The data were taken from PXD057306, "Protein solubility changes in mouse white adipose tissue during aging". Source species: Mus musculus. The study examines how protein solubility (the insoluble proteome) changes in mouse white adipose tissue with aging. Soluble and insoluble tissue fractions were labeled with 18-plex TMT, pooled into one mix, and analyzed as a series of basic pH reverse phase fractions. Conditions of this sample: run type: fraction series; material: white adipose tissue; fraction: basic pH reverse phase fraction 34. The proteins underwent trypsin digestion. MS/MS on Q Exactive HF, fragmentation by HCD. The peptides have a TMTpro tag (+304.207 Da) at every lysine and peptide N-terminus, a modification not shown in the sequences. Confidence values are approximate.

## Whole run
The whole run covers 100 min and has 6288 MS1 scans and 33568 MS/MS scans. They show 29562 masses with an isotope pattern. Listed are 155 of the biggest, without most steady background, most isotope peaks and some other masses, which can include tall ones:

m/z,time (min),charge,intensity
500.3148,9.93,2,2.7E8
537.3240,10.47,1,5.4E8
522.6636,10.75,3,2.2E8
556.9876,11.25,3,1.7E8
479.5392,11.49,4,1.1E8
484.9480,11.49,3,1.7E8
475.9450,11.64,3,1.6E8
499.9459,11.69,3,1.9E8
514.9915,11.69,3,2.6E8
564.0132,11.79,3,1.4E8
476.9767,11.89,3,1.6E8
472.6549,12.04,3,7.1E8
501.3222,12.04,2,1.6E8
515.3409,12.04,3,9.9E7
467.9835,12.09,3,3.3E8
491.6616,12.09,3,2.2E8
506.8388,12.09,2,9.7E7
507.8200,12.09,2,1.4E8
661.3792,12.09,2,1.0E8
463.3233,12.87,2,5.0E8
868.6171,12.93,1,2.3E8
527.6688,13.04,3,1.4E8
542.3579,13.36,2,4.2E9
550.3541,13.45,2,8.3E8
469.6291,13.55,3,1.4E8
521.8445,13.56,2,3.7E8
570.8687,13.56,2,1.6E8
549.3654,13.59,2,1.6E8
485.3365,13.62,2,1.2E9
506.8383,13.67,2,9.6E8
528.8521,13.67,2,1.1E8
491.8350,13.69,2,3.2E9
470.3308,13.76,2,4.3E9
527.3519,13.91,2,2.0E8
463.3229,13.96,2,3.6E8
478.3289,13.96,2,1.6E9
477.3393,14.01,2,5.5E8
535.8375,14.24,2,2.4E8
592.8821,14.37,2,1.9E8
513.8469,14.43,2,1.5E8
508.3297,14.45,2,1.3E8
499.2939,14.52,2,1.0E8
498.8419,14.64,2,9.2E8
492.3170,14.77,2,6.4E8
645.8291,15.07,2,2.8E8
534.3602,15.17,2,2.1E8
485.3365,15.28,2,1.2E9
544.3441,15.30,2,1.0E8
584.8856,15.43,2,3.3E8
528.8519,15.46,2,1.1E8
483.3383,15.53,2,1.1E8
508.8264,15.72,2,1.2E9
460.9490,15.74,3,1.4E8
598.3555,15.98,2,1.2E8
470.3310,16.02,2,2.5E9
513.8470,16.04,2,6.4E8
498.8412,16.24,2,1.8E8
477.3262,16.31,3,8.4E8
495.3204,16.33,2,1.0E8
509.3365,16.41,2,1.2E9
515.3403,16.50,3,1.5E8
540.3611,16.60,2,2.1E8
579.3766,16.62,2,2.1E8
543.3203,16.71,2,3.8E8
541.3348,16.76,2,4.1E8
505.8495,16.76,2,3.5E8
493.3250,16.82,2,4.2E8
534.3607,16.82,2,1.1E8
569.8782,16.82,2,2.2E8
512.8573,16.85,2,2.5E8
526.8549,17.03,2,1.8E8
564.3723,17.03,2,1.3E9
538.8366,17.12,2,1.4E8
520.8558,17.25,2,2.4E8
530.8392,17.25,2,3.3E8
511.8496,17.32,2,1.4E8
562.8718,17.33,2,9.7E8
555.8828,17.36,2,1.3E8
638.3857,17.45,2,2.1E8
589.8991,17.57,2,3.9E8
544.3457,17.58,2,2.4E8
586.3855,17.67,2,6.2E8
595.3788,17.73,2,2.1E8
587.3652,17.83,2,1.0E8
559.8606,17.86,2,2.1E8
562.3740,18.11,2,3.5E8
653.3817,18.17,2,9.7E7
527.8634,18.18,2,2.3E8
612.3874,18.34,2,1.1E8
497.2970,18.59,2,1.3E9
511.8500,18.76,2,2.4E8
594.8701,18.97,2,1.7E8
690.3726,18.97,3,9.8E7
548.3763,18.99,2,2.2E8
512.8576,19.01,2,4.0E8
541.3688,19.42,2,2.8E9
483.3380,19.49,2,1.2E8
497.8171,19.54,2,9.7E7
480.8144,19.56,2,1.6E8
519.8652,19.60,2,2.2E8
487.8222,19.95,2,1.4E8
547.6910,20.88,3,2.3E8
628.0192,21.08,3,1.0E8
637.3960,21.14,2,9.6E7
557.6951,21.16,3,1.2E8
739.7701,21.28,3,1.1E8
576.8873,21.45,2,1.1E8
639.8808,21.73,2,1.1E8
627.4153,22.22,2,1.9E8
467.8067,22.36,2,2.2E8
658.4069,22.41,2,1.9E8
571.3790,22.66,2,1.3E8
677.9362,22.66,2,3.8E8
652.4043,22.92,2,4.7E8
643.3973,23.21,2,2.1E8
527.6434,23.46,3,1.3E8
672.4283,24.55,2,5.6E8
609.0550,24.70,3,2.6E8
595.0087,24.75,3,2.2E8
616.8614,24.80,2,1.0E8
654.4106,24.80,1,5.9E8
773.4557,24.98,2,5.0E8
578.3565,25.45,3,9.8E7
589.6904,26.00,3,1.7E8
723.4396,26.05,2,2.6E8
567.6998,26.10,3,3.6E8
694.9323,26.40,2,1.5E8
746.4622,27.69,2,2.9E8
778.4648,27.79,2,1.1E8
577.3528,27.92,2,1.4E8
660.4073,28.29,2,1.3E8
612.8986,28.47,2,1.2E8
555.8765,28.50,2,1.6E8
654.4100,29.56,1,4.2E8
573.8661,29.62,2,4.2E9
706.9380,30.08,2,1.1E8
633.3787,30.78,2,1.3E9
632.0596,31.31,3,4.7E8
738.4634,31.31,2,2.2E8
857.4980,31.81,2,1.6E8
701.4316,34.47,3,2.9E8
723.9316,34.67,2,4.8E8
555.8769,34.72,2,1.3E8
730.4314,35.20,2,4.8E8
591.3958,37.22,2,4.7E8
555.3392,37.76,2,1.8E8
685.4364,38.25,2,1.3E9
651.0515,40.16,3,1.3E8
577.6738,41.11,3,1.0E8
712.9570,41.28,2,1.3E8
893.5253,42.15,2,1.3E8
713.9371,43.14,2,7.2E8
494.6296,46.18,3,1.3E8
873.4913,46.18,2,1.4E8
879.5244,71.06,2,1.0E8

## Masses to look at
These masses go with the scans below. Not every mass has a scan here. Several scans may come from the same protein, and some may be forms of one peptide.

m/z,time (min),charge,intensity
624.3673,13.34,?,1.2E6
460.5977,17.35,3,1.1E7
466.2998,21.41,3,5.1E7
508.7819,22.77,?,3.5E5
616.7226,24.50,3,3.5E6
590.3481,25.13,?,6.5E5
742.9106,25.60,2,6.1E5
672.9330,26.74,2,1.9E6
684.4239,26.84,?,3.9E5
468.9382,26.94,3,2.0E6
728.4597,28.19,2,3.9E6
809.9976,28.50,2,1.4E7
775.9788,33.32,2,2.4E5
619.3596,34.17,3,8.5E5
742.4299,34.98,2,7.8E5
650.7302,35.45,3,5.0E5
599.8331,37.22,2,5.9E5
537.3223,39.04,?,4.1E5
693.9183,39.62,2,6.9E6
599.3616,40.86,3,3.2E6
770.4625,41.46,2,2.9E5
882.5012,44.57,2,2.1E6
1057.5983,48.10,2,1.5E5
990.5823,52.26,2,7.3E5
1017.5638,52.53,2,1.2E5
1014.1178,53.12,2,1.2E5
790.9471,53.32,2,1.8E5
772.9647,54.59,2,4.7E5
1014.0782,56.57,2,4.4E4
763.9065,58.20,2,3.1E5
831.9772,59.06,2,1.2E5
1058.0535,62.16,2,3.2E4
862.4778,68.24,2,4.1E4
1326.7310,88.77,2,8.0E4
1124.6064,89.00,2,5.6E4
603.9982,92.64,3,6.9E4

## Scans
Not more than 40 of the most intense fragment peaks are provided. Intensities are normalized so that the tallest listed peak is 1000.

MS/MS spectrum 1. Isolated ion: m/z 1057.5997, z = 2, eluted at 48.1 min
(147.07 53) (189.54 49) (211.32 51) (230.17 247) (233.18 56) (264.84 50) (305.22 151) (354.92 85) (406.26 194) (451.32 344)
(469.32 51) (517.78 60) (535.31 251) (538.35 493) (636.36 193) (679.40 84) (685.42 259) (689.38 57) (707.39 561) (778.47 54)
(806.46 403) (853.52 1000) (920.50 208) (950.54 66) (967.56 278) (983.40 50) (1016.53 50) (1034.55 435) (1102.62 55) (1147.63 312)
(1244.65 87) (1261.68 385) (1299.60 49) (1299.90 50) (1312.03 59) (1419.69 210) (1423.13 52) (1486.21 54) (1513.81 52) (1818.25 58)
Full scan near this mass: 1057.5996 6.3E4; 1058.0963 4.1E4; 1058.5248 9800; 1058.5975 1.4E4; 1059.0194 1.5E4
Candidate sequences:
1. TETAVNNLNPAFSK (confidence 0.99)
Assignments: 853.52 -> y5 | 707.39 -> b4 | 538.35 -> y2 | 1034.55 -> b7 | 806.46 -> b5 | 1261.68 -> b9 | 451.32 -> y1 | 1147.63 -> b8 | 967.56 -> y6 | 685.42 -> y3 | 535.31 -> b2 | 920.50 -> b6 | 406.26 -> b1 | 636.36 -> b3 | 305.22 -> cleaved tag | 1244.65 -> b9-NH3 | 679.40 -> a4 | 950.54 -> y6-NH3 | 689.38 -> b4-H2O | 778.47 -> a5 | 1016.53 -> b7-H2O

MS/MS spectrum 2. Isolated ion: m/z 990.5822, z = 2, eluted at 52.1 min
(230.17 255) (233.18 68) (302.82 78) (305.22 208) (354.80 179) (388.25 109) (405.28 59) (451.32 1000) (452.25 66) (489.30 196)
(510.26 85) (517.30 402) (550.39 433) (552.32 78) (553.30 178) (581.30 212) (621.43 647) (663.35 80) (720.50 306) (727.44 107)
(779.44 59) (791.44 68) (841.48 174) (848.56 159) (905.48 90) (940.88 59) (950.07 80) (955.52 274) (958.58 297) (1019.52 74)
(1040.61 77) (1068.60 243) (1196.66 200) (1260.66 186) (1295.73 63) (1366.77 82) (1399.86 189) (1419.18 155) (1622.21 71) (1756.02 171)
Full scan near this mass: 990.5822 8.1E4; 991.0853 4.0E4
Candidate sequences:
1. M(ox)EPLNNLQVAVK (confidence 0.99)
Assignments: 451.32 -> y1 | 621.43 -> y3 | 550.39 -> y2 | 517.30 -> b2-CH4SO | 720.50 -> y4 | 958.58 -> prec-CH4SO²⁺ | 955.52 -> b6-CH4SO | 1068.60 -> b7-CH4SO | 581.30 -> b2 | 305.22 -> cleaved tag | 1196.66 -> b8-CH4SO | 1399.86 -> y10 | 1260.66 -> b8 | 553.30 -> a2 | 841.48 -> b5-CH4SO | 848.56 -> y5 | 727.44 -> b4-CH4SO | 905.48 -> b5 | 1366.77 -> b10-CH4SO | 552.32 -> internal PLNNL | 1019.52 -> b6 | 791.44 -> b4 | 452.25 -> b1 | 1295.73 -> b9-CH4SO

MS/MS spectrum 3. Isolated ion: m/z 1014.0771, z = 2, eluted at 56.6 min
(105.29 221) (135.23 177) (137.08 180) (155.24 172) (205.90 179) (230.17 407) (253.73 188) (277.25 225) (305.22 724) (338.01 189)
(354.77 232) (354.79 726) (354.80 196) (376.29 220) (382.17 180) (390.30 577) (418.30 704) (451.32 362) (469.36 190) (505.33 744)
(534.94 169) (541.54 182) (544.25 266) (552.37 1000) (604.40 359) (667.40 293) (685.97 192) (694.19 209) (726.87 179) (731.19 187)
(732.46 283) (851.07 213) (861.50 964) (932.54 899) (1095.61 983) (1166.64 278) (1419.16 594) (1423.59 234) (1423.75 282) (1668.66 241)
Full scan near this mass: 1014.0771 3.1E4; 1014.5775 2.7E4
Candidate sequences:
1. ISVGAEAPSMIDTK (confidence 0.99)
Assignments: 552.37 -> y2 | 1095.61 -> y7 | 861.50 -> b6 | 932.54 -> b7 | 505.33 -> b2 | 305.22 -> cleaved tag | 418.30 -> b1 | 390.30 -> a1 | 451.32 -> y1 | 604.40 -> b3 | 667.40 -> y3 | 732.46 -> b5 | 1423.75 -> y11 | 1166.64 -> y8 | 544.25 -> internal PSMID

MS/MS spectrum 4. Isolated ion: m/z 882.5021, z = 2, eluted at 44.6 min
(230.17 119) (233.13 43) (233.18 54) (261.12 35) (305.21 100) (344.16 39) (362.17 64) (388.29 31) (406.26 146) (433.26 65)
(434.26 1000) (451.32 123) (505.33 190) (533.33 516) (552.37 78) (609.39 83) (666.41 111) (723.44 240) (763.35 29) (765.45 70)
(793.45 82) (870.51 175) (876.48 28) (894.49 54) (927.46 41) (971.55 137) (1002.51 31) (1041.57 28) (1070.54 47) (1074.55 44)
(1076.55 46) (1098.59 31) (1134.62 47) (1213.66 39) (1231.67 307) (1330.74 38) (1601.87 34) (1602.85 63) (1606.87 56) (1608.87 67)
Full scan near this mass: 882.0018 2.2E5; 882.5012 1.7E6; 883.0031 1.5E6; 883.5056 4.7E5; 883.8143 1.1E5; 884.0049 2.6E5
Candidate sequences:
1. EVPYTFGGGTK (confidence 0.99)
Assignments: 434.26 -> b1 | 533.33 -> b2 | 1231.67 -> y9 | 723.44 -> y5 | 505.33 -> a2 | 870.51 -> y6 | 406.26 -> a1 | 971.55 -> y7 | 451.32 -> y1 | 666.41 -> y4 | 305.21 -> cleaved tag | 609.39 -> y3 | 793.45 -> b4 | 552.37 -> y2 | 765.45 -> a4 | 362.17 -> internal PYT | 894.49 -> b5 | 1134.62 -> y8 | 233.13 -> internal PY-CO | 1213.66 -> y9-H2O | 344.16 -> internal PYT-H2O | 1330.74 -> y10 | 261.12 -> internal PY | 1098.59 -> b7 | 1041.57 -> b6 | 876.48 -> b5-H2O

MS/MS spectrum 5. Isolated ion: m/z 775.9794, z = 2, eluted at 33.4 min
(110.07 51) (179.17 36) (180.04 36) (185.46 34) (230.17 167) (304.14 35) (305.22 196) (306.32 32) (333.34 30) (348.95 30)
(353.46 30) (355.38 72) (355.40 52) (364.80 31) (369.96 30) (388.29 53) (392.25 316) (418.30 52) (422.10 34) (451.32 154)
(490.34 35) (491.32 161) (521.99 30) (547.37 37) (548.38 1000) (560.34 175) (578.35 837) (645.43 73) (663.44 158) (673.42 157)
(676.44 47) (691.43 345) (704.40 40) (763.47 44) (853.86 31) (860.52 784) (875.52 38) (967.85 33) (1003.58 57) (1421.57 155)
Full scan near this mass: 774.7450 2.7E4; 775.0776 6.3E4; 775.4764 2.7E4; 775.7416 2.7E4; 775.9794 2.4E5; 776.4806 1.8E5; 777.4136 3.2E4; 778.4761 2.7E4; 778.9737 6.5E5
Candidate sequences:
1. SVSIPSGAPK (confidence 0.99)
Assignments: 548.38 -> y2 | 578.35 -> b3 | 860.52 -> y6 | 691.43 -> b4 | 392.25 -> b1 | 305.22 -> cleaved tag | 560.34 -> b3-H2O | 491.32 -> b2 | 663.44 -> a4 | 673.42 -> b4-H2O | 451.32 -> y1 | 1003.58 -> b8 | 676.44 -> y4 | 763.47 -> y5 | 875.52 -> b6

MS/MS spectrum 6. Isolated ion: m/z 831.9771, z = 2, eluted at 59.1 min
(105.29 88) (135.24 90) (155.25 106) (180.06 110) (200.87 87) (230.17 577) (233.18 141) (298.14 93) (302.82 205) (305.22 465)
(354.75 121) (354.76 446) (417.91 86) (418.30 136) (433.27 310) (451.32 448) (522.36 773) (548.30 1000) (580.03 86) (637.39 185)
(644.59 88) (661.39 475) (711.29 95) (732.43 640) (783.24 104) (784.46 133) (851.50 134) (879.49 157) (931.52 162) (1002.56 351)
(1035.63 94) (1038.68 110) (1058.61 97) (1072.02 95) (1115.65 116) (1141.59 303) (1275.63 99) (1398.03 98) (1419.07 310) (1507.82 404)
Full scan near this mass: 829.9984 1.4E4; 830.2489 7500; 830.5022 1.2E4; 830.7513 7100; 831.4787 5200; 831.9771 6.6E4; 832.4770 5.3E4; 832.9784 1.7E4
Candidate sequences:
1. QDIAFFDAK (confidence 0.99)
Assignments: 548.30 -> b2 | 522.36 -> y2 | 732.43 -> b4 | 661.39 -> b3 | 305.22 -> cleaved tag | 451.32 -> y1 | 1002.56 -> y6 | 433.27 -> b1 | 1141.59 -> b7 | 637.39 -> y3 | 931.52 -> y5 | 879.49 -> b5 | 851.50 -> a5 | 784.46 -> y4 | 1115.65 -> y7

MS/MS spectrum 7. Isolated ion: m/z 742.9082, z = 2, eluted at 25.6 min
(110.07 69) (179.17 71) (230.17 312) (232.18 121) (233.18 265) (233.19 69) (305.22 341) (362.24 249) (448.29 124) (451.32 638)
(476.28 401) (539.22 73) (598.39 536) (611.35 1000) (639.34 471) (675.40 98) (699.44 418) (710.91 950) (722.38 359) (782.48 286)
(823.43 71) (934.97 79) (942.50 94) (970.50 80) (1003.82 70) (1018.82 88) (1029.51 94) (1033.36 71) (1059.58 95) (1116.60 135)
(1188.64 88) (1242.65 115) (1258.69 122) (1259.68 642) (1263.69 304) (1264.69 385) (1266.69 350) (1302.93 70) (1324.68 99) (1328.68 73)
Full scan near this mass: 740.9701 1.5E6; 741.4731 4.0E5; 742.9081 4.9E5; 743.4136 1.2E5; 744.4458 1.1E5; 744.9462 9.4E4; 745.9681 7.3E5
Candidate sequences:
1. GNYM(ox)TFK (confidence 0.80)
2. anything else (confidence 0.20)
Assignments: 611.35 -> a3 | 710.91 -> prec-CH4SO²⁺ | 451.32 -> y1 | 598.39 -> y2 | 639.34 -> b3 | 699.44 -> y3 | 476.28 -> b2 | 722.38 -> b4-CH4SO | 305.22 -> cleaved tag | 782.48 -> y4-CH4SO | 362.24 -> b1 | 448.29 -> a2 | 1059.58 -> y6-CH4SO | 970.50 -> b6-CH4SO | 823.43 -> b5-CH4SO

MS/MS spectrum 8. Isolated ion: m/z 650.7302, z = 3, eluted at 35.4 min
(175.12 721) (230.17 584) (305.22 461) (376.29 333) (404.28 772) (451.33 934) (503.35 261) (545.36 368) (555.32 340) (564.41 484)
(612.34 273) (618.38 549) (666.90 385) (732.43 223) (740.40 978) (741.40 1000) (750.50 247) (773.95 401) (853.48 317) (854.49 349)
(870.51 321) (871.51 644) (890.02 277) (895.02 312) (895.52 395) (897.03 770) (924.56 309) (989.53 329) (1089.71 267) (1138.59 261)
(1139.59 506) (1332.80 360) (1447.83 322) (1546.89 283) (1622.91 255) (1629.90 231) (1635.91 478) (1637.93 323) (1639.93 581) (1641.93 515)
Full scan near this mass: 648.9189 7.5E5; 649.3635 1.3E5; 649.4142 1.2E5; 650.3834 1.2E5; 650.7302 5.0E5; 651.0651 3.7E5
Candidate sequences:
1. VVDNEGALQLKR (confidence 0.99)
Assignments: 404.28 -> b1 | 175.12 -> y1 | 618.38 -> b3 | 305.22 -> cleaved tag | 773.95 -> y11²⁺ | 666.90 -> y9²⁺ | 545.36 -> y7²⁺ | 1332.80 -> y9 | 376.29 -> a1 | 989.53 -> b7 | 1447.83 -> y10 | 1546.89 -> y11 | 1089.71 -> y7 | 503.35 -> b2 | 732.43 -> b4

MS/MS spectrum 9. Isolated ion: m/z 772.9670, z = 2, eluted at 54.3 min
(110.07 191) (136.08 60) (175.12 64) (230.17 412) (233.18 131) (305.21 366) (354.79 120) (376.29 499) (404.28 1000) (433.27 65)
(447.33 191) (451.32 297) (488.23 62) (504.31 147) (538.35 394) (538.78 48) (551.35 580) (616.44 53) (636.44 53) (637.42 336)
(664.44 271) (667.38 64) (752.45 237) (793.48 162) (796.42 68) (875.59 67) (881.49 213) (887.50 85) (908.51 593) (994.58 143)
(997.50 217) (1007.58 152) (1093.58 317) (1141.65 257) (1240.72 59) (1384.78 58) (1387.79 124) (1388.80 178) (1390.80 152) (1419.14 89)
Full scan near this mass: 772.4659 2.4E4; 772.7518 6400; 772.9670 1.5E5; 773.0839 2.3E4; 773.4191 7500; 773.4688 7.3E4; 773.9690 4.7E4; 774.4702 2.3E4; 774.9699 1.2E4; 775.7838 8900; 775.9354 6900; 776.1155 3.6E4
Candidate sequences:
1. VFIEDVSK (confidence 0.99)
Assignments: 404.28 -> b1 | 908.51 -> b5 | 551.35 -> b2 | 376.29 -> a1 | 538.35 -> y2 | 305.21 -> cleaved tag | 637.42 -> y3 | 451.32 -> y1 | 664.44 -> b3 | 1141.65 -> y7 | 752.45 -> y4 | 881.49 -> y5 | 793.48 -> b4 | 1007.58 -> b6 | 994.58 -> y6 | 636.44 -> a3

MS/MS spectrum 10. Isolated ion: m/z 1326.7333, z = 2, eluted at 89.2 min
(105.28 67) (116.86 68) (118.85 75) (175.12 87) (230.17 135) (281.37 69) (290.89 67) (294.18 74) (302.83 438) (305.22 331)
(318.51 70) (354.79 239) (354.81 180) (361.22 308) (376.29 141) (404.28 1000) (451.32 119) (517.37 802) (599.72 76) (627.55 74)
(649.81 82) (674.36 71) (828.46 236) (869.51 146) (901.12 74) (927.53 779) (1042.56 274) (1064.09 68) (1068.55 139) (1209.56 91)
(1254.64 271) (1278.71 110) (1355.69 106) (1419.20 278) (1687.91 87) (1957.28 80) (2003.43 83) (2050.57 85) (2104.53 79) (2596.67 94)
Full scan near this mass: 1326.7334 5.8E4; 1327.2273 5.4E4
Candidate sequences:
1. VLPPVSTEGLTPDDVPALADSVR (confidence 0.90)
Assignments: 404.28 -> b1 | 517.37 -> b2 | 927.53 -> y9 | 305.22 -> cleaved tag | 361.22 -> y3 | 1042.56 -> y10 | 1254.64 -> y12 | 828.46 -> y8 | 376.29 -> a1 | 1068.55 -> y21²⁺ | 1355.69 -> y13 | 175.12 -> y1 | 294.18 -> internal PPV

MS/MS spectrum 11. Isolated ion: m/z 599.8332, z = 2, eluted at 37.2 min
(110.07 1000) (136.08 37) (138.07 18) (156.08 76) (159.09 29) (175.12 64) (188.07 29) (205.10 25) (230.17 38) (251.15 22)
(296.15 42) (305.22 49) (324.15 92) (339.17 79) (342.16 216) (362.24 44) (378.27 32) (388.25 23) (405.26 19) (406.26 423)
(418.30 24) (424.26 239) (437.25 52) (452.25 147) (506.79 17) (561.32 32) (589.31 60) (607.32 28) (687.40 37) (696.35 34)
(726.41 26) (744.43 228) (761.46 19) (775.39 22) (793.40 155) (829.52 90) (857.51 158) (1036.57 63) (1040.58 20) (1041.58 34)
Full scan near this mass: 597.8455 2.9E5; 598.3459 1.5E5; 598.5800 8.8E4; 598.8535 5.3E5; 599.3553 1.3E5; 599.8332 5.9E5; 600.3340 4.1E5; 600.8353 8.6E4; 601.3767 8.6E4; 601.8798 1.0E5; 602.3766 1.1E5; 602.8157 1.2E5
Candidate sequences:
1. TPPSGLHW (confidence 0.99)
Assignments: 110.07 -> imm. H | 406.26 -> b1 | 744.43 -> b5 | 342.16 -> y2 | 857.51 -> b6 | 793.40 -> y7 | 452.25 -> internal PPSGL | 324.15 -> y2-H2O | 829.52 -> a6 | 339.17 -> internal PPSG | 589.31 -> internal PPSGLH | 305.22 -> cleaved tag | 687.40 -> b4 | 696.35 -> y6 | 378.27 -> a1 | 159.09 -> imm. W | 726.41 -> b5-H2O | 205.10 -> y1 | 251.15 -> internal LH | 775.39 -> y7-H2O

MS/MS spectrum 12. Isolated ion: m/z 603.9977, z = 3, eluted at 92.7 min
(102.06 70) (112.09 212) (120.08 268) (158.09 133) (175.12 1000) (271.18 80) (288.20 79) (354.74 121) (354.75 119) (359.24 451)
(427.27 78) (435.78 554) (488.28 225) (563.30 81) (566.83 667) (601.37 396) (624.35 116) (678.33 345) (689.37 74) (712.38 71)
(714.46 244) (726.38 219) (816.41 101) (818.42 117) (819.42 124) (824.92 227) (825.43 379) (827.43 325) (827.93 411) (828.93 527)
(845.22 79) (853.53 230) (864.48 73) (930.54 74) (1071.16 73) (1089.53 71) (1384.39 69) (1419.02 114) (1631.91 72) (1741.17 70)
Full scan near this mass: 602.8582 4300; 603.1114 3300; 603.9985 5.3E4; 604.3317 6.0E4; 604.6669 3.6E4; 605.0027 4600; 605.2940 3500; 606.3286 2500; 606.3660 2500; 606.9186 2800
Candidate sequences:
1. EEDFDRLLEALR (confidence 0.99)
Assignments: 175.12 -> y1 | 566.83 -> y9²⁺ | 435.78 -> y7²⁺ | 359.24 -> y3 | 601.37 -> y5 | 678.33 -> b3 | 120.08 -> imm. F | 714.46 -> y6 | 853.53 -> y7-NH3 | 488.28 -> y4 | 726.38 -> b9²⁺ | 112.09 -> imm. R-NH3 | 158.09 -> y1-NH3 | 624.35 -> y10²⁺ | 563.30 -> b2 | 271.18 -> y2-NH3 | 288.20 -> y2 | 427.27 -> y7-NH3²⁺ | 102.06 -> imm. E

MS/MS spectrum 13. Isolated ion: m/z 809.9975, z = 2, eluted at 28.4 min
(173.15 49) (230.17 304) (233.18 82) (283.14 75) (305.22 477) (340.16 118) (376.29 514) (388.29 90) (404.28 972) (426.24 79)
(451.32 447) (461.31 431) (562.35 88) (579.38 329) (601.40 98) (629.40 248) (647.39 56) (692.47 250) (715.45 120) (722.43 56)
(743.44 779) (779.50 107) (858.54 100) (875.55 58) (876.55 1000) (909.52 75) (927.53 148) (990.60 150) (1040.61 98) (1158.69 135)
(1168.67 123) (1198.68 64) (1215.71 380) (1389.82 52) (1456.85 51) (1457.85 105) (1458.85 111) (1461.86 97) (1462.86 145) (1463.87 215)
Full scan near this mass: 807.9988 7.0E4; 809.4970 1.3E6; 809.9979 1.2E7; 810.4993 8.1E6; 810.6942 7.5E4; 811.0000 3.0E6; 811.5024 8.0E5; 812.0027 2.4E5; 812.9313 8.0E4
Candidate sequences:
1. VGPANPSLQK (confidence 0.99)
Assignments: 876.55 -> y5 | 404.28 -> b1 | 743.44 -> b5 | 376.29 -> a1 | 305.22 -> cleaved tag | 451.32 -> y1 | 461.31 -> b2 | 1215.71 -> y9 | 579.38 -> y2 | 692.47 -> y3 | 629.40 -> b4 | 990.60 -> y6 | 927.53 -> b7 | 1158.69 -> y8 | 1168.67 -> b9 | 715.45 -> a5 | 340.16 -> internal GPAN | 779.50 -> y4 | 858.54 -> y5-H2O | 601.40 -> a4 | 1040.61 -> b8 | 562.35 -> y2-NH3 | 426.24 -> internal PSLQ | 283.14 -> internal PAN | 909.52 -> b7-H2O | 1198.68 -> y9-NH3

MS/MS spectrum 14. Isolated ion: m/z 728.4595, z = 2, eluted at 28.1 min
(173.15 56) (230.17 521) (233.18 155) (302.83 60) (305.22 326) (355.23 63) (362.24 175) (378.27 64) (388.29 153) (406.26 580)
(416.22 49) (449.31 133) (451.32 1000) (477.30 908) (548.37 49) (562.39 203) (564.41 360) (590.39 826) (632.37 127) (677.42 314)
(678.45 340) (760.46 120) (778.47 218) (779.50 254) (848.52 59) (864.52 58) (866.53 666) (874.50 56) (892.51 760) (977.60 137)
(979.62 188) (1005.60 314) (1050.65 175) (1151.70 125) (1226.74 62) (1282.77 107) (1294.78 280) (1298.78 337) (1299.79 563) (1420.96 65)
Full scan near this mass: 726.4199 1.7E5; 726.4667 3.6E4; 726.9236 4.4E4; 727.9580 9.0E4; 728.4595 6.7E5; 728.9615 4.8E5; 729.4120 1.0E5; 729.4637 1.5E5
Candidate sequences:
1. TAISTNIK (confidence 0.99)
Assignments: 451.32 -> y1 | 477.30 -> b2 | 590.39 -> b3 | 892.51 -> b6 | 866.53 -> y5 | 406.26 -> b1 | 564.41 -> y2 | 678.45 -> y3 | 305.22 -> cleaved tag | 677.42 -> b4 | 1005.60 -> b7 | 779.50 -> y4 | 778.47 -> b5 | 562.39 -> a3 | 979.62 -> y6 | 1050.65 -> y7 | 977.60 -> a7 | 449.31 -> a2 | 760.46 -> b5-H2O | 378.27 -> a1 | 848.52 -> y5-H2O | 864.52 -> a6 | 874.50 -> b6-H2O | 416.22 -> internal ISTN

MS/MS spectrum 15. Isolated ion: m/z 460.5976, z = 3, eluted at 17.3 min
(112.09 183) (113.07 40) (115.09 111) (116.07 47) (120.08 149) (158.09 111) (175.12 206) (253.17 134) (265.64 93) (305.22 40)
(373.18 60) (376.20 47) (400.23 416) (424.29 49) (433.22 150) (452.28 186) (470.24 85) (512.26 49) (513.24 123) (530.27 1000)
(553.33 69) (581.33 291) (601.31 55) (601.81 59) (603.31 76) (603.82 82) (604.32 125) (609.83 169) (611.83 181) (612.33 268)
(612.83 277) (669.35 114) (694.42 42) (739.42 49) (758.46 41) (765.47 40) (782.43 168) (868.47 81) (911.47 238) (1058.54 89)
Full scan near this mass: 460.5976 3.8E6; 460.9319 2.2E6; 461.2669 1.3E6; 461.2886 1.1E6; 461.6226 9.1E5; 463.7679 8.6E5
Candidate sequences:
1. FELRPGSGGR (confidence 0.99)
Assignments: 530.27 -> y6 | 400.23 -> y8²⁺ | 581.33 -> b2 | 911.47 -> y9-NH3 | 175.12 -> y1 | 452.28 -> b1 | 112.09 -> imm. R-NH3 | 782.43 -> y8-NH3 | 433.22 -> y5 | 120.08 -> imm. F | 513.24 -> y6-NH3 | 669.35 -> y7-NH3 | 158.09 -> y1-NH3 | 265.64 -> y6²⁺ | 553.33 -> a2 | 512.26 -> y6-H2O | 424.29 -> a1 | 376.20 -> y4 | 694.42 -> b3 | 305.22 -> cleaved tag

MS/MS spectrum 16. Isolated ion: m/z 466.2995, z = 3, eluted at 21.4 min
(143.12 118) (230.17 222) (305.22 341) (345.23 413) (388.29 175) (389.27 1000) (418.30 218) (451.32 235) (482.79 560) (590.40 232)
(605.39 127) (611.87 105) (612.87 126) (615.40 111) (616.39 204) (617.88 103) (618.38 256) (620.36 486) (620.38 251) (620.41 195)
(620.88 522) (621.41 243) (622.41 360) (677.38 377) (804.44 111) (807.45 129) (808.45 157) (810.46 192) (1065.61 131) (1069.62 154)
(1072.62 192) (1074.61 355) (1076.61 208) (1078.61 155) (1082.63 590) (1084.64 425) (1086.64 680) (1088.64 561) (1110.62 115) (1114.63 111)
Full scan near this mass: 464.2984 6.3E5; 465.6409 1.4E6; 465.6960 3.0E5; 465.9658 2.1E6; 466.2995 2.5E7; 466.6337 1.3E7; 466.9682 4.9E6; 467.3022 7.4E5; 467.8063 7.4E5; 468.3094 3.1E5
Candidate sequences:
1. LSDGIRK (confidence 0.90)
Assignments: 389.27 -> y4²⁺ | 620.36 -> b3 | 677.38 -> b4 | 305.22 -> cleaved tag | 451.32 -> y1 | 590.40 -> y2-NH3 | 418.30 -> b1

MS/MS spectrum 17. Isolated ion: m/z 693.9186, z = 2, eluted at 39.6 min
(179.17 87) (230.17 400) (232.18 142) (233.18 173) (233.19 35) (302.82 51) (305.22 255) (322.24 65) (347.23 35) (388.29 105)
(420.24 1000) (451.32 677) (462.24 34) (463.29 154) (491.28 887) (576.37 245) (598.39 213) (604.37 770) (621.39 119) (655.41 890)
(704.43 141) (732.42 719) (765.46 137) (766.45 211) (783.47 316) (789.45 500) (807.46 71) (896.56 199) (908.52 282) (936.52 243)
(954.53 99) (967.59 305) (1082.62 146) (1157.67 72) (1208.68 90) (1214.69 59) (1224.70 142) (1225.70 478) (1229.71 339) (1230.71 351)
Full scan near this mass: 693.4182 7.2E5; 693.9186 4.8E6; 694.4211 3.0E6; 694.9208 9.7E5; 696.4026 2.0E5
Candidate sequences:
1. DALQGFK (confidence 0.99)
Assignments: 420.24 -> b1 | 655.41 -> y3 | 491.28 -> b2 | 604.37 -> b3 | 732.42 -> b4 | 451.32 -> y1 | 789.45 -> b5 | 783.47 -> y4 | 967.59 -> y6 | 908.52 -> a6 | 305.22 -> cleaved tag | 576.37 -> a3 | 936.52 -> b6 | 598.39 -> y2 | 766.45 -> y4-NH3 | 896.56 -> y5 | 463.29 -> a2 | 704.43 -> a4 | 765.46 -> y4-H2O

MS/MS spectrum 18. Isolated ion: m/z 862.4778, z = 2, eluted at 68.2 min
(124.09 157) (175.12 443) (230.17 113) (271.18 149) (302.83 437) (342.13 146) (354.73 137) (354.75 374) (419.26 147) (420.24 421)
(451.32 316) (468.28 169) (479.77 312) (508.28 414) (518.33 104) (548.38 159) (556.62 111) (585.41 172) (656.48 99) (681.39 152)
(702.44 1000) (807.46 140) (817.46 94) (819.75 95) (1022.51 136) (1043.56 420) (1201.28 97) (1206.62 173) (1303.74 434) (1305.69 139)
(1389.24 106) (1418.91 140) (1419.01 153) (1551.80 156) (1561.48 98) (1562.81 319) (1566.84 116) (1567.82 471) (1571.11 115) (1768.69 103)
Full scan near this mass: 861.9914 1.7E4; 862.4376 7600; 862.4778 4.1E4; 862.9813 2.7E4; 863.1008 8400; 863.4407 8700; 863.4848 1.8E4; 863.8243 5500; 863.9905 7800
Candidate sequences:
1. NVYPEDMIVALR (confidence 0.99)
Assignments: 702.44 -> y6 | 175.12 -> y1 | 1043.56 -> y9 | 1206.62 -> y10 | 681.39 -> b3 | 271.18 -> y2-NH3 | 419.26 -> b1 | 342.13 -> internal PED | 1305.69 -> y11 | 1022.51 -> b6 | 518.33 -> b2 | 817.46 -> y7

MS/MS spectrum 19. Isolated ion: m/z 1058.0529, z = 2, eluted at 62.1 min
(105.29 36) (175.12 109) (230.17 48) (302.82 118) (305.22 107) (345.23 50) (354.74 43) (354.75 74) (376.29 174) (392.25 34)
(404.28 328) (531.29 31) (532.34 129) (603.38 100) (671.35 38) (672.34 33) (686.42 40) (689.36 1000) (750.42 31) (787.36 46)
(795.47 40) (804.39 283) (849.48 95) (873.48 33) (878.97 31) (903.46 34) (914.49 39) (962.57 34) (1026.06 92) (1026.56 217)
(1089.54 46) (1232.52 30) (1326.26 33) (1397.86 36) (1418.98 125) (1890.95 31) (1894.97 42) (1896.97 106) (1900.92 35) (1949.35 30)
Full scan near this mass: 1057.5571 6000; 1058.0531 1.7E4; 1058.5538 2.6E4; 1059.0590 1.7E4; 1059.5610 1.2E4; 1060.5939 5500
Candidate sequences:
1. VQAM(ox)YIWVDGTGEGLR (confidence 0.99)
Assignments: 689.36 -> y7 | 404.28 -> b1 | 804.39 -> y8 | 1026.56 -> b6 | 376.29 -> a1 | 532.34 -> b2 | 175.12 -> y1 | 305.22 -> cleaved tag | 603.38 -> b3 | 849.48 -> b5-CH4SO | 1026.06 -> prec-CH4SO²⁺ | 345.23 -> y3 | 787.36 -> y8-NH3 | 1089.54 -> y10 | 686.42 -> b4-CH4SO | 671.35 -> y7-H2O | 962.57 -> b6-CH4SO | 903.46 -> y9 | 672.34 -> y7-NH3 | 750.42 -> b4 | 531.29 -> y5

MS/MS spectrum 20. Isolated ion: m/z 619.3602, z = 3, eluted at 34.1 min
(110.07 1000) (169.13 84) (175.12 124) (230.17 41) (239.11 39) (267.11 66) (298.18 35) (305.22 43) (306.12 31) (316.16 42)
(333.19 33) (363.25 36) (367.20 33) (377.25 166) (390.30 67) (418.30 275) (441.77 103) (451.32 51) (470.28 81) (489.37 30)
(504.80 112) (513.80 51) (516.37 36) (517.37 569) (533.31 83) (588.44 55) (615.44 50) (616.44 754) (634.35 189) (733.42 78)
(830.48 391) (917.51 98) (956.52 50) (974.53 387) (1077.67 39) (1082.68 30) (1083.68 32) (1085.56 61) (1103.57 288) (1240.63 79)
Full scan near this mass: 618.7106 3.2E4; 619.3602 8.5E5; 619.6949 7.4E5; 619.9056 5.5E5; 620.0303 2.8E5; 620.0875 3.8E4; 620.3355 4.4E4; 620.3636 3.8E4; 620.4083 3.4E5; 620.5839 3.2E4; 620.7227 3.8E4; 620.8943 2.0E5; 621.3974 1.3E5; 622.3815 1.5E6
Candidate sequences:
1. LVVHEGSPVTSISAR (confidence 0.99)
Assignments: 110.07 -> imm. H | 616.44 -> b3 | 517.37 -> b2 | 830.48 -> y8 | 974.53 -> y10 | 1103.57 -> y11 | 418.30 -> b1 | 634.35 -> y6 | 377.25 -> b4²⁺ | 175.12 -> y1 | 504.80 -> b7-H2O²⁺ | 441.77 -> b5²⁺ | 917.51 -> y9 | 533.31 -> y5 | 470.28 -> b6²⁺ | 1240.63 -> y12 | 733.42 -> y7 | 390.30 -> a1 | 267.11 -> internal HE | 1085.56 -> y11-H2O | 588.44 -> a3 | 513.80 -> b7²⁺ | 956.52 -> y10-H2O | 305.22 -> cleaved tag | 316.16 -> y3-NH3 | 239.11 -> internal HE-CO | 298.18 -> internal PVT | 333.19 -> y3 | 489.37 -> a2

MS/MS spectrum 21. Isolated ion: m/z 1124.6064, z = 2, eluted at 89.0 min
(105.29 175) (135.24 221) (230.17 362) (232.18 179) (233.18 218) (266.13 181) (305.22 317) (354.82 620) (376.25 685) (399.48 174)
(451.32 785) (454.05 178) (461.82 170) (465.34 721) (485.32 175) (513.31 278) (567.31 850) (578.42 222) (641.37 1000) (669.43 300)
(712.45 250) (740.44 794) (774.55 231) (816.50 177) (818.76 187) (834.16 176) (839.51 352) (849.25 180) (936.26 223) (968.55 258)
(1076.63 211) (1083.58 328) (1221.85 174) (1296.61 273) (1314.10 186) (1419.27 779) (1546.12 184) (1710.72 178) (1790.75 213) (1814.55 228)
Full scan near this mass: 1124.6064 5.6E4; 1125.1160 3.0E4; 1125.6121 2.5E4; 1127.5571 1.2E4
Candidate sequences:
1. AHQVVEDGYEFFAK (confidence 0.99)
Assignments: 641.37 -> b3 | 740.44 -> b4 | 451.32 -> y1 | 376.25 -> b1 | 839.51 -> b5 | 1083.58 -> b7 | 305.22 -> cleaved tag | 669.43 -> y3 | 513.31 -> b2 | 968.55 -> b6 | 712.45 -> a4 | 816.50 -> y4 | 485.32 -> a2

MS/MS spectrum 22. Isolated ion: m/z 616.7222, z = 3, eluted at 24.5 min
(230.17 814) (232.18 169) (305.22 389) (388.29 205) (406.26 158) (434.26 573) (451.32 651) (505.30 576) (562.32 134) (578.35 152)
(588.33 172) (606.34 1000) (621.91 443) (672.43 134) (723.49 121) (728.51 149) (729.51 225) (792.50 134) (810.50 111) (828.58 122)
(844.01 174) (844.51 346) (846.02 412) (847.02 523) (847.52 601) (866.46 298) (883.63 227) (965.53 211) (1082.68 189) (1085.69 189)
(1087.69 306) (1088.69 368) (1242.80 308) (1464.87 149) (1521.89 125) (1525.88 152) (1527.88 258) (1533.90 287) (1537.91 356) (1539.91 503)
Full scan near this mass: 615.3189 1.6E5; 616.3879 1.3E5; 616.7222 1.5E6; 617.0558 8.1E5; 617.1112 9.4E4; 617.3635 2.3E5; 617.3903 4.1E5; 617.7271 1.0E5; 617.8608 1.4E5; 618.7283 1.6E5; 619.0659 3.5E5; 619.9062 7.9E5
Candidate sequences:
1. EATPYVKK (confidence 0.99)
Assignments: 606.34 -> b3 | 451.32 -> y1 | 505.30 -> b2 | 434.26 -> b1 | 621.91 -> y5²⁺ | 305.22 -> cleaved tag | 1242.80 -> y5 | 866.46 -> b5 | 883.63 -> y2 | 965.53 -> b6 | 588.33 -> b3-H2O | 406.26 -> a1 | 578.35 -> a3 | 792.50 -> internal PYVK | 672.43 -> y6²⁺

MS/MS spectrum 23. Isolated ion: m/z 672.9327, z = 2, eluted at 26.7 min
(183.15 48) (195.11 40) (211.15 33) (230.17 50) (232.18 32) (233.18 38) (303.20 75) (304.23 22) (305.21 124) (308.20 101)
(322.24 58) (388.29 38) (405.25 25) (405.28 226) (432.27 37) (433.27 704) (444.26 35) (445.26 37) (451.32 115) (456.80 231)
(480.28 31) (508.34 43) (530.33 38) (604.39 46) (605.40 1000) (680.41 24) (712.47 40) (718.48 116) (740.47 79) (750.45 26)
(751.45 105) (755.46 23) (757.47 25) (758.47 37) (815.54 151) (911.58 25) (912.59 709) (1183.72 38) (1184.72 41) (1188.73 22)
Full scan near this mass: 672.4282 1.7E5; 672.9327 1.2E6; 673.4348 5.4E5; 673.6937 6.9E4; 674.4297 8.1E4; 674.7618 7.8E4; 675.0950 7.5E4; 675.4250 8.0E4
Candidate sequences:
1. QPPLPGK (confidence 0.99)
Assignments: 605.40 -> y3 | 912.59 -> y6 | 433.27 -> b1 | 456.80 -> y6²⁺ | 405.28 -> a1 | 815.54 -> y5 | 305.21 -> cleaved tag | 718.48 -> y4 | 451.32 -> y1 | 308.20 -> internal PPL | 740.47 -> b4 | 183.15 -> internal PL-CO | 508.34 -> y2 | 712.47 -> a4 | 195.11 -> internal PP | 530.33 -> b2 | 211.15 -> internal PL | 405.25 -> internal PPLP

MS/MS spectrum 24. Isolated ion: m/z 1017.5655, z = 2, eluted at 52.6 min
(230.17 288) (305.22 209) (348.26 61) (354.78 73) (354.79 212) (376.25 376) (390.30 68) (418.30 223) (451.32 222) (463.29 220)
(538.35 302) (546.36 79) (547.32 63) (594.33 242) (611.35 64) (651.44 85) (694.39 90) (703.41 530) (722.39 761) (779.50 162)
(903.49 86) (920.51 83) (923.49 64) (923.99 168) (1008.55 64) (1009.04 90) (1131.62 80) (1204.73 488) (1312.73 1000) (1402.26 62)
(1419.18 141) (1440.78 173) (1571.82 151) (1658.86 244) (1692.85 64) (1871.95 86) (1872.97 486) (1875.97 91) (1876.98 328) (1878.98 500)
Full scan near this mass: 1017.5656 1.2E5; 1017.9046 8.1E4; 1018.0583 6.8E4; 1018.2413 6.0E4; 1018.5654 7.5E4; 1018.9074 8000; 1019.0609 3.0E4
Candidate sequences:
1. ASMQPAQIAEGVGITTR (confidence 0.90)
Assignments: 1312.73 -> y13 | 722.39 -> b4 | 703.41 -> y7 | 376.25 -> b1 | 1658.86 -> y16 | 594.33 -> b3 | 463.29 -> b2 | 305.22 -> cleaved tag | 1440.78 -> y14 | 1571.82 -> y15 | 694.39 -> a4 | 1009.04 -> prec-NH3²⁺ | 903.49 -> y9 | 1131.62 -> b8 | 1008.55 -> prec-H2O²⁺ | 547.32 -> y5 | 348.26 -> a1

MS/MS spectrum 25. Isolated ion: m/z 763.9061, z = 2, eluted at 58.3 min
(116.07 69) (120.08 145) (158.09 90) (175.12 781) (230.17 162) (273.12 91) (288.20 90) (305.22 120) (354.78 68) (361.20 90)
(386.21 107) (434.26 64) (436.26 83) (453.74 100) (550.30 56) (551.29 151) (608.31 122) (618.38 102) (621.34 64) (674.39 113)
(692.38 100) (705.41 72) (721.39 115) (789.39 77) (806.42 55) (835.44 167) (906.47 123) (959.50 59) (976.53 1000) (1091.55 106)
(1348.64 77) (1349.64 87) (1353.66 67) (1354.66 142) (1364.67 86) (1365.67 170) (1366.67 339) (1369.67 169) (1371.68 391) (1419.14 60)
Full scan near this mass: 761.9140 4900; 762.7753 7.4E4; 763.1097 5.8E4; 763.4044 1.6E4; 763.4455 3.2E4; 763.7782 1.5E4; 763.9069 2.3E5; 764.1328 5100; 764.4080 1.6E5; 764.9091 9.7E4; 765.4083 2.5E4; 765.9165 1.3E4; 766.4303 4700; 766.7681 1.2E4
Candidate sequences:
1. MDGINAAFLDR (confidence 0.99)
Assignments: 976.53 -> y9 | 175.12 -> y1 | 835.44 -> b5 | 551.29 -> b2 | 120.08 -> imm. F | 906.47 -> b6 | 608.31 -> b3 | 305.22 -> cleaved tag | 721.39 -> b4 | 386.21 -> y3-NH3 | 1091.55 -> y10 | 692.38 -> y6 | 273.12 -> y2-NH3 | 158.09 -> y1-NH3 | 436.26 -> b1 | 789.39 -> y7-NH3 | 621.34 -> y5 | 959.50 -> b7-H2O | 550.30 -> y4 | 806.42 -> y7

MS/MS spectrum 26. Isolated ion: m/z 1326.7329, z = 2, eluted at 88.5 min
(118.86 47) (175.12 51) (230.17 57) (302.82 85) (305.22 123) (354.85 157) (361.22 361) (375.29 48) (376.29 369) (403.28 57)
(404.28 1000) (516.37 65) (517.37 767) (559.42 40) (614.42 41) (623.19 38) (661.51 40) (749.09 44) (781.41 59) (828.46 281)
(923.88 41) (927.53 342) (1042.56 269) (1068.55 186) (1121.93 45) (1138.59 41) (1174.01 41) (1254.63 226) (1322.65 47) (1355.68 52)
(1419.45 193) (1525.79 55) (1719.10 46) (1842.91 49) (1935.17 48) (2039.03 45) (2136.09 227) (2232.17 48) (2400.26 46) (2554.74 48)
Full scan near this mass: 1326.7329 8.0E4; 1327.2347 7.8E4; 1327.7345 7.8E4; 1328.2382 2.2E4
Same precursor as scan 10. Shared peaks include that scan's y1, y3, y8, y9, y10, y12, y13 and y21²⁺.
Candidate sequences:
1. VLPPVSTEGLTPDDVPALADSVR (confidence 0.99)
Assignments: 404.28 -> b1 | 517.37 -> b2 | 376.29 -> a1 | 361.22 -> y3 | 927.53 -> y9 | 828.46 -> y8 | 1042.56 -> y10 | 2136.09 -> y21 | 1254.63 -> y12 | 1068.55 -> y21²⁺ | 305.22 -> cleaved tag | 1525.79 -> y15 | 1355.68 -> y13 | 175.12 -> y1 | 1842.91 -> y18 | 2232.17 -> y22-NH3 | 2039.03 -> y20 | 614.42 -> b3

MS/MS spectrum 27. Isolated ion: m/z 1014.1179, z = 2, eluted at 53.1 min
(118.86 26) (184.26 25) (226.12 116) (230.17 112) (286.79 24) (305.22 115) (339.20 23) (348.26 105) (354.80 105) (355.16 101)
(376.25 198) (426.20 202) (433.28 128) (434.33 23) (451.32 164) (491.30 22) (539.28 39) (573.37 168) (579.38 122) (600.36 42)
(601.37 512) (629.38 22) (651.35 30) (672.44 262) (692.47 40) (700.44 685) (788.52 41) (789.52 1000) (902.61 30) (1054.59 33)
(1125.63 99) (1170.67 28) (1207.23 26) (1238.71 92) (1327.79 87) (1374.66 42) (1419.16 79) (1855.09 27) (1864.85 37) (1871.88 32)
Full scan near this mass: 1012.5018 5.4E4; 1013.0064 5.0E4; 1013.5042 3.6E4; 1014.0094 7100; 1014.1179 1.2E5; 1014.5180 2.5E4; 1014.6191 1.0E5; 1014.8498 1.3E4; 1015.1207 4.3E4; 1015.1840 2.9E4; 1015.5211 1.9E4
Candidate sequences:
1. AGPAVPQEAIPLQK (confidence 0.99)
Assignments: 789.52 -> y4 | 700.44 -> b5 | 601.37 -> b4 | 672.44 -> a5 | 426.20 -> internal PQEA | 376.25 -> b1 | 573.37 -> a4 | 451.32 -> y1 | 433.28 -> b2 | 579.38 -> y2 | 226.12 -> internal PQ | 305.22 -> cleaved tag | 348.26 -> a1 | 355.16 -> internal PQE | 1125.63 -> b9 | 1238.71 -> b10 | 1327.79 -> y9 | 692.47 -> y3 | 539.28 -> internal PQEAI | 1054.59 -> b8 | 902.61 -> y5 | 339.20 -> internal PLQ

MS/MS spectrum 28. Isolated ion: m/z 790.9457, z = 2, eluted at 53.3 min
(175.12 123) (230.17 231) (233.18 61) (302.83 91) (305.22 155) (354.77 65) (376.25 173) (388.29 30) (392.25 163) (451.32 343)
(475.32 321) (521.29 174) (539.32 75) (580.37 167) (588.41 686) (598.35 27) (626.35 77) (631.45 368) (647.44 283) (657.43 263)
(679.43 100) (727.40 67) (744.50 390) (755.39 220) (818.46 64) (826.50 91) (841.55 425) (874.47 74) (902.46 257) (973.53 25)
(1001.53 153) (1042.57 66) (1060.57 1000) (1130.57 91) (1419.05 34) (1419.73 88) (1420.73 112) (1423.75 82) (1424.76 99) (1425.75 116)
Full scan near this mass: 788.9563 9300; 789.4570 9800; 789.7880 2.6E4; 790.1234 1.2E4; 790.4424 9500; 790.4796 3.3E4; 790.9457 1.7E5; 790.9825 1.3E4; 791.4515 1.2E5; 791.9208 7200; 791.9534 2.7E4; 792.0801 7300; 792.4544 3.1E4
Candidate sequences:
1. SFSEFVEK (confidence 0.99)
Assignments: 451.32 -> y1 | 902.46 -> b5 | 755.39 -> b4 | 580.37 -> y2 | 392.25 -> b1 | 305.22 -> cleaved tag | 1001.53 -> b6 | 679.43 -> y3 | 826.50 -> y4 | 1130.57 -> b7 | 626.35 -> b3 | 539.32 -> b2 | 874.47 -> a5 | 727.40 -> a4 | 598.35 -> a3 | 973.53 -> a6

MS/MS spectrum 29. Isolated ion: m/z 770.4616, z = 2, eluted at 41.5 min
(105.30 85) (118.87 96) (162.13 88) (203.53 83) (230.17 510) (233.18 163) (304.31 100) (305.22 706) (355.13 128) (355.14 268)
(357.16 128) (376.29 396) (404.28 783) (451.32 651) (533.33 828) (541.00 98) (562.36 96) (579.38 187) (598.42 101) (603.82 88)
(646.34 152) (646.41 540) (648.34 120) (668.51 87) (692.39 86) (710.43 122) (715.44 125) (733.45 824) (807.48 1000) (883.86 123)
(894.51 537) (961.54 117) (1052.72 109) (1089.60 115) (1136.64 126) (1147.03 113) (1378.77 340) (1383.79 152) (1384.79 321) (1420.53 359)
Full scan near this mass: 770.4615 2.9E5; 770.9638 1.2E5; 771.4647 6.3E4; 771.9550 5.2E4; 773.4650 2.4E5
Candidate sequences:
1. VELSPMQK (confidence 0.99)
Assignments: 807.48 -> y4 | 533.33 -> b2 | 733.45 -> b4 | 404.28 -> b1 | 305.22 -> cleaved tag | 451.32 -> y1 | 646.41 -> b3 | 894.51 -> y5 | 376.29 -> a1 | 579.38 -> y2 | 357.16 -> internal PMQ | 1136.64 -> y7 | 715.44 -> b4-H2O | 710.43 -> y3 | 961.54 -> b6 | 1089.60 -> b7 | 562.36 -> y2-NH3

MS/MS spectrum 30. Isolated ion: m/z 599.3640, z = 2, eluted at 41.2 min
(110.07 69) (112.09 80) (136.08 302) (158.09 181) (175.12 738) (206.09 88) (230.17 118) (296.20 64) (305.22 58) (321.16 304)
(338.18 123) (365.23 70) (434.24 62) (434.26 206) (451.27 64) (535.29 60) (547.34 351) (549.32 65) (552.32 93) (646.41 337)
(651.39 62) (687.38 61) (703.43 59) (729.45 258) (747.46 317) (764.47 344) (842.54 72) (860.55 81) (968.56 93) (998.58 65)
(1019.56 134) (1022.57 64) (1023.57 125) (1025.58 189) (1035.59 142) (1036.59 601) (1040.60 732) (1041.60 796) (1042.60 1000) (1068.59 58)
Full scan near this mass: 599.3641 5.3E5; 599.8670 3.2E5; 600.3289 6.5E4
Candidate sequences:
1. ELVTLYR (confidence 0.99)
Assignments: 175.12 -> y1 | 547.34 -> b2 | 764.47 -> y6 | 646.41 -> b3 | 747.46 -> b4 | 321.16 -> y2-NH3 | 136.08 -> imm. Y | 729.45 -> b4-H2O | 434.26 -> b1 | 158.09 -> y1-NH3 | 338.18 -> y2 | 552.32 -> y4 | 860.55 -> b5 | 112.09 -> imm. R-NH3 | 842.54 -> b5-H2O | 451.27 -> y3 | 434.24 -> y3-NH3 | 651.39 -> y5 | 535.29 -> y4-NH3 | 305.22 -> cleaved tag

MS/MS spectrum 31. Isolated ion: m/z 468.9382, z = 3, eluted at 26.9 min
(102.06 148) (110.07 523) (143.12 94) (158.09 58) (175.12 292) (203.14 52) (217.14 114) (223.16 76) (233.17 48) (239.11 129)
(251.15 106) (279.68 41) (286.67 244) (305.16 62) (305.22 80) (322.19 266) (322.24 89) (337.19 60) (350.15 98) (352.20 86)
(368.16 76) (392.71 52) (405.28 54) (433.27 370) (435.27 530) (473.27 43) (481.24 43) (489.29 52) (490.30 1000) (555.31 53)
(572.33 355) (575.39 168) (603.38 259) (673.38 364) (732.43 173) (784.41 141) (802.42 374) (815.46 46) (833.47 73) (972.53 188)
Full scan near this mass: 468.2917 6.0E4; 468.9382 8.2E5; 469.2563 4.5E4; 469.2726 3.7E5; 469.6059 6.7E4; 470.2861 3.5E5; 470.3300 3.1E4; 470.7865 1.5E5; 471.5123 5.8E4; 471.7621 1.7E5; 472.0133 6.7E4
Candidate sequences:
1. QGIETHLFR (confidence 0.99)
Assignments: 490.30 -> b2 | 435.27 -> y3 | 110.07 -> imm. H | 802.42 -> y6 | 433.27 -> b1 | 673.38 -> y5 | 572.33 -> y4 | 175.12 -> y1 | 322.19 -> y2 | 603.38 -> b3 | 286.67 -> y4²⁺ | 972.53 -> y8 | 732.43 -> b4 | 575.39 -> a3 | 102.06 -> imm. E | 784.41 -> y6-H2O | 239.11 -> internal TH | 251.15 -> internal HL | 350.15 -> internal ETH-H2O | 352.20 -> internal THL | 305.22 -> cleaved tag | 223.16 -> internal HL-CO | 368.16 -> internal ETH | 833.47 -> b5 | 305.16 -> y2-NH3 | 337.19 -> y5²⁺ | 158.09 -> y1-NH3 | 405.28 -> a1 | 555.31 -> y4-NH3 | 392.71 -> y6-H2O²⁺ | 815.46 -> b5-H2O | 473.27 -> b2-NH3 | 481.24 -> internal IETH

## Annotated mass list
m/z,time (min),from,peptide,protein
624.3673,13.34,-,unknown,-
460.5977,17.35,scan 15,FELRPGSGGR,Oplah
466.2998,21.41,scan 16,LSDGIRK,Taldo1
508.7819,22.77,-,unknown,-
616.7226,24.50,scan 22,EATPYVKK,Sntb1
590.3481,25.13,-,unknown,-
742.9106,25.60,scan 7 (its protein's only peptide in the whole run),GNYM(ox)TFK (uncertain),"Abcf1, if the peptide is right (rests on one peptide)"
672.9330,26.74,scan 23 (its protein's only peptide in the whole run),QPPLPGK,Cd55 (rests on one peptide)
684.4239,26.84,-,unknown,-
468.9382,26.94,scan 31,QGIETHLFR,Sntb1
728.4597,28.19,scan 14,TAISTNIK,Oplah
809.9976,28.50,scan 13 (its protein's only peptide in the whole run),VGPANPSLQK,Ca1 (rests on one peptide)
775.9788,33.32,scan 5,SVSIPSGAPK,Gspt2
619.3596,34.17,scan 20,LVVHEGSPVTSISAR,Wdr13
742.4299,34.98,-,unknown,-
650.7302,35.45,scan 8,VVDNEGALQLKR,Wdr13
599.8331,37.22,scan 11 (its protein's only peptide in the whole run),TPPSGLHW,Poldip2 (rests on one peptide)
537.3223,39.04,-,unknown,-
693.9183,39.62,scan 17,DALQGFK,Snrpa (or a close relative)
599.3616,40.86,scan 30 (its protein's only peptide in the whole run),ELVTLYR,Plekho2 (rests on one peptide)
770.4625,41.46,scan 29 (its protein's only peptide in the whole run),VELSPMQK,Chd4 (rests on one peptide)
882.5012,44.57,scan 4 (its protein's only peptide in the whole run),EVPYTFGGGTK,Ig kappa chain V-III region 50S10.1 (P03977) (rests on one peptide)
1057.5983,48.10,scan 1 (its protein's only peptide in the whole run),TETAVNNLNPAFSK,Cpne2 (rests on one peptide)
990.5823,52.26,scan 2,M(ox)EPLNNLQVAVK,Ap1b1 (or a close relative)
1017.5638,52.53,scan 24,ASMQPAQIAEGVGITTR,Numa1
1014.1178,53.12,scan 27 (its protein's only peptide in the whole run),AGPAVPQEAIPLQK,Ecm1 (rests on one peptide)
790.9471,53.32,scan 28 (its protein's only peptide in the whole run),SFSEFVEK,Sult1e1 (rests on one peptide)
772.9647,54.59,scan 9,VFIEDVSK,Ass1
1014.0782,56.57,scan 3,ISVGAEAPSMIDTK,Oplah
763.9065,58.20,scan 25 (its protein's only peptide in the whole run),MDGINAAFLDR,Eepd1 (rests on one peptide)
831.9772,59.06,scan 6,QDIAFFDAK,Abcb8
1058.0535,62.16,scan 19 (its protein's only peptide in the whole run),VQAM(ox)YIWVDGTGEGLR,Glul (rests on one peptide)
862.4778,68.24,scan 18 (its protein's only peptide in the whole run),NVYPEDMIVALR,Rprd2 (rests on one peptide)
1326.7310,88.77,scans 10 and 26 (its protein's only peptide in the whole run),VLPPVSTEGLTPDDVPALADSVR,Agpat1 (rests on one peptide)
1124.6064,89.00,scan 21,AHQVVEDGYEFFAK,Ppp1cb (or a close relative)
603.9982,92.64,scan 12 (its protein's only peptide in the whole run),EEDFDRLLEALR,Pald1 (rests on one peptide)

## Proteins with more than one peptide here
- Scans 3, 14 and 15: 3 peptides of 5-oxoprolinase (Oplah, Q8K010). These scans cover residues 719-732, 759-766 and 1162-1171 of its 1288 residues.
- Scans 8 and 20: 2 peptides of WD repeat-containing protein 13 (Wdr13, Q91V09). These scans cover residues 346-360 and 386-397 of its 485 residues.
- Scans 22 and 31: 2 peptides of Beta-1-syntrophin (Sntb1, Q99L88). These scans cover residues 195-202 and 405-413 of its 537 residues.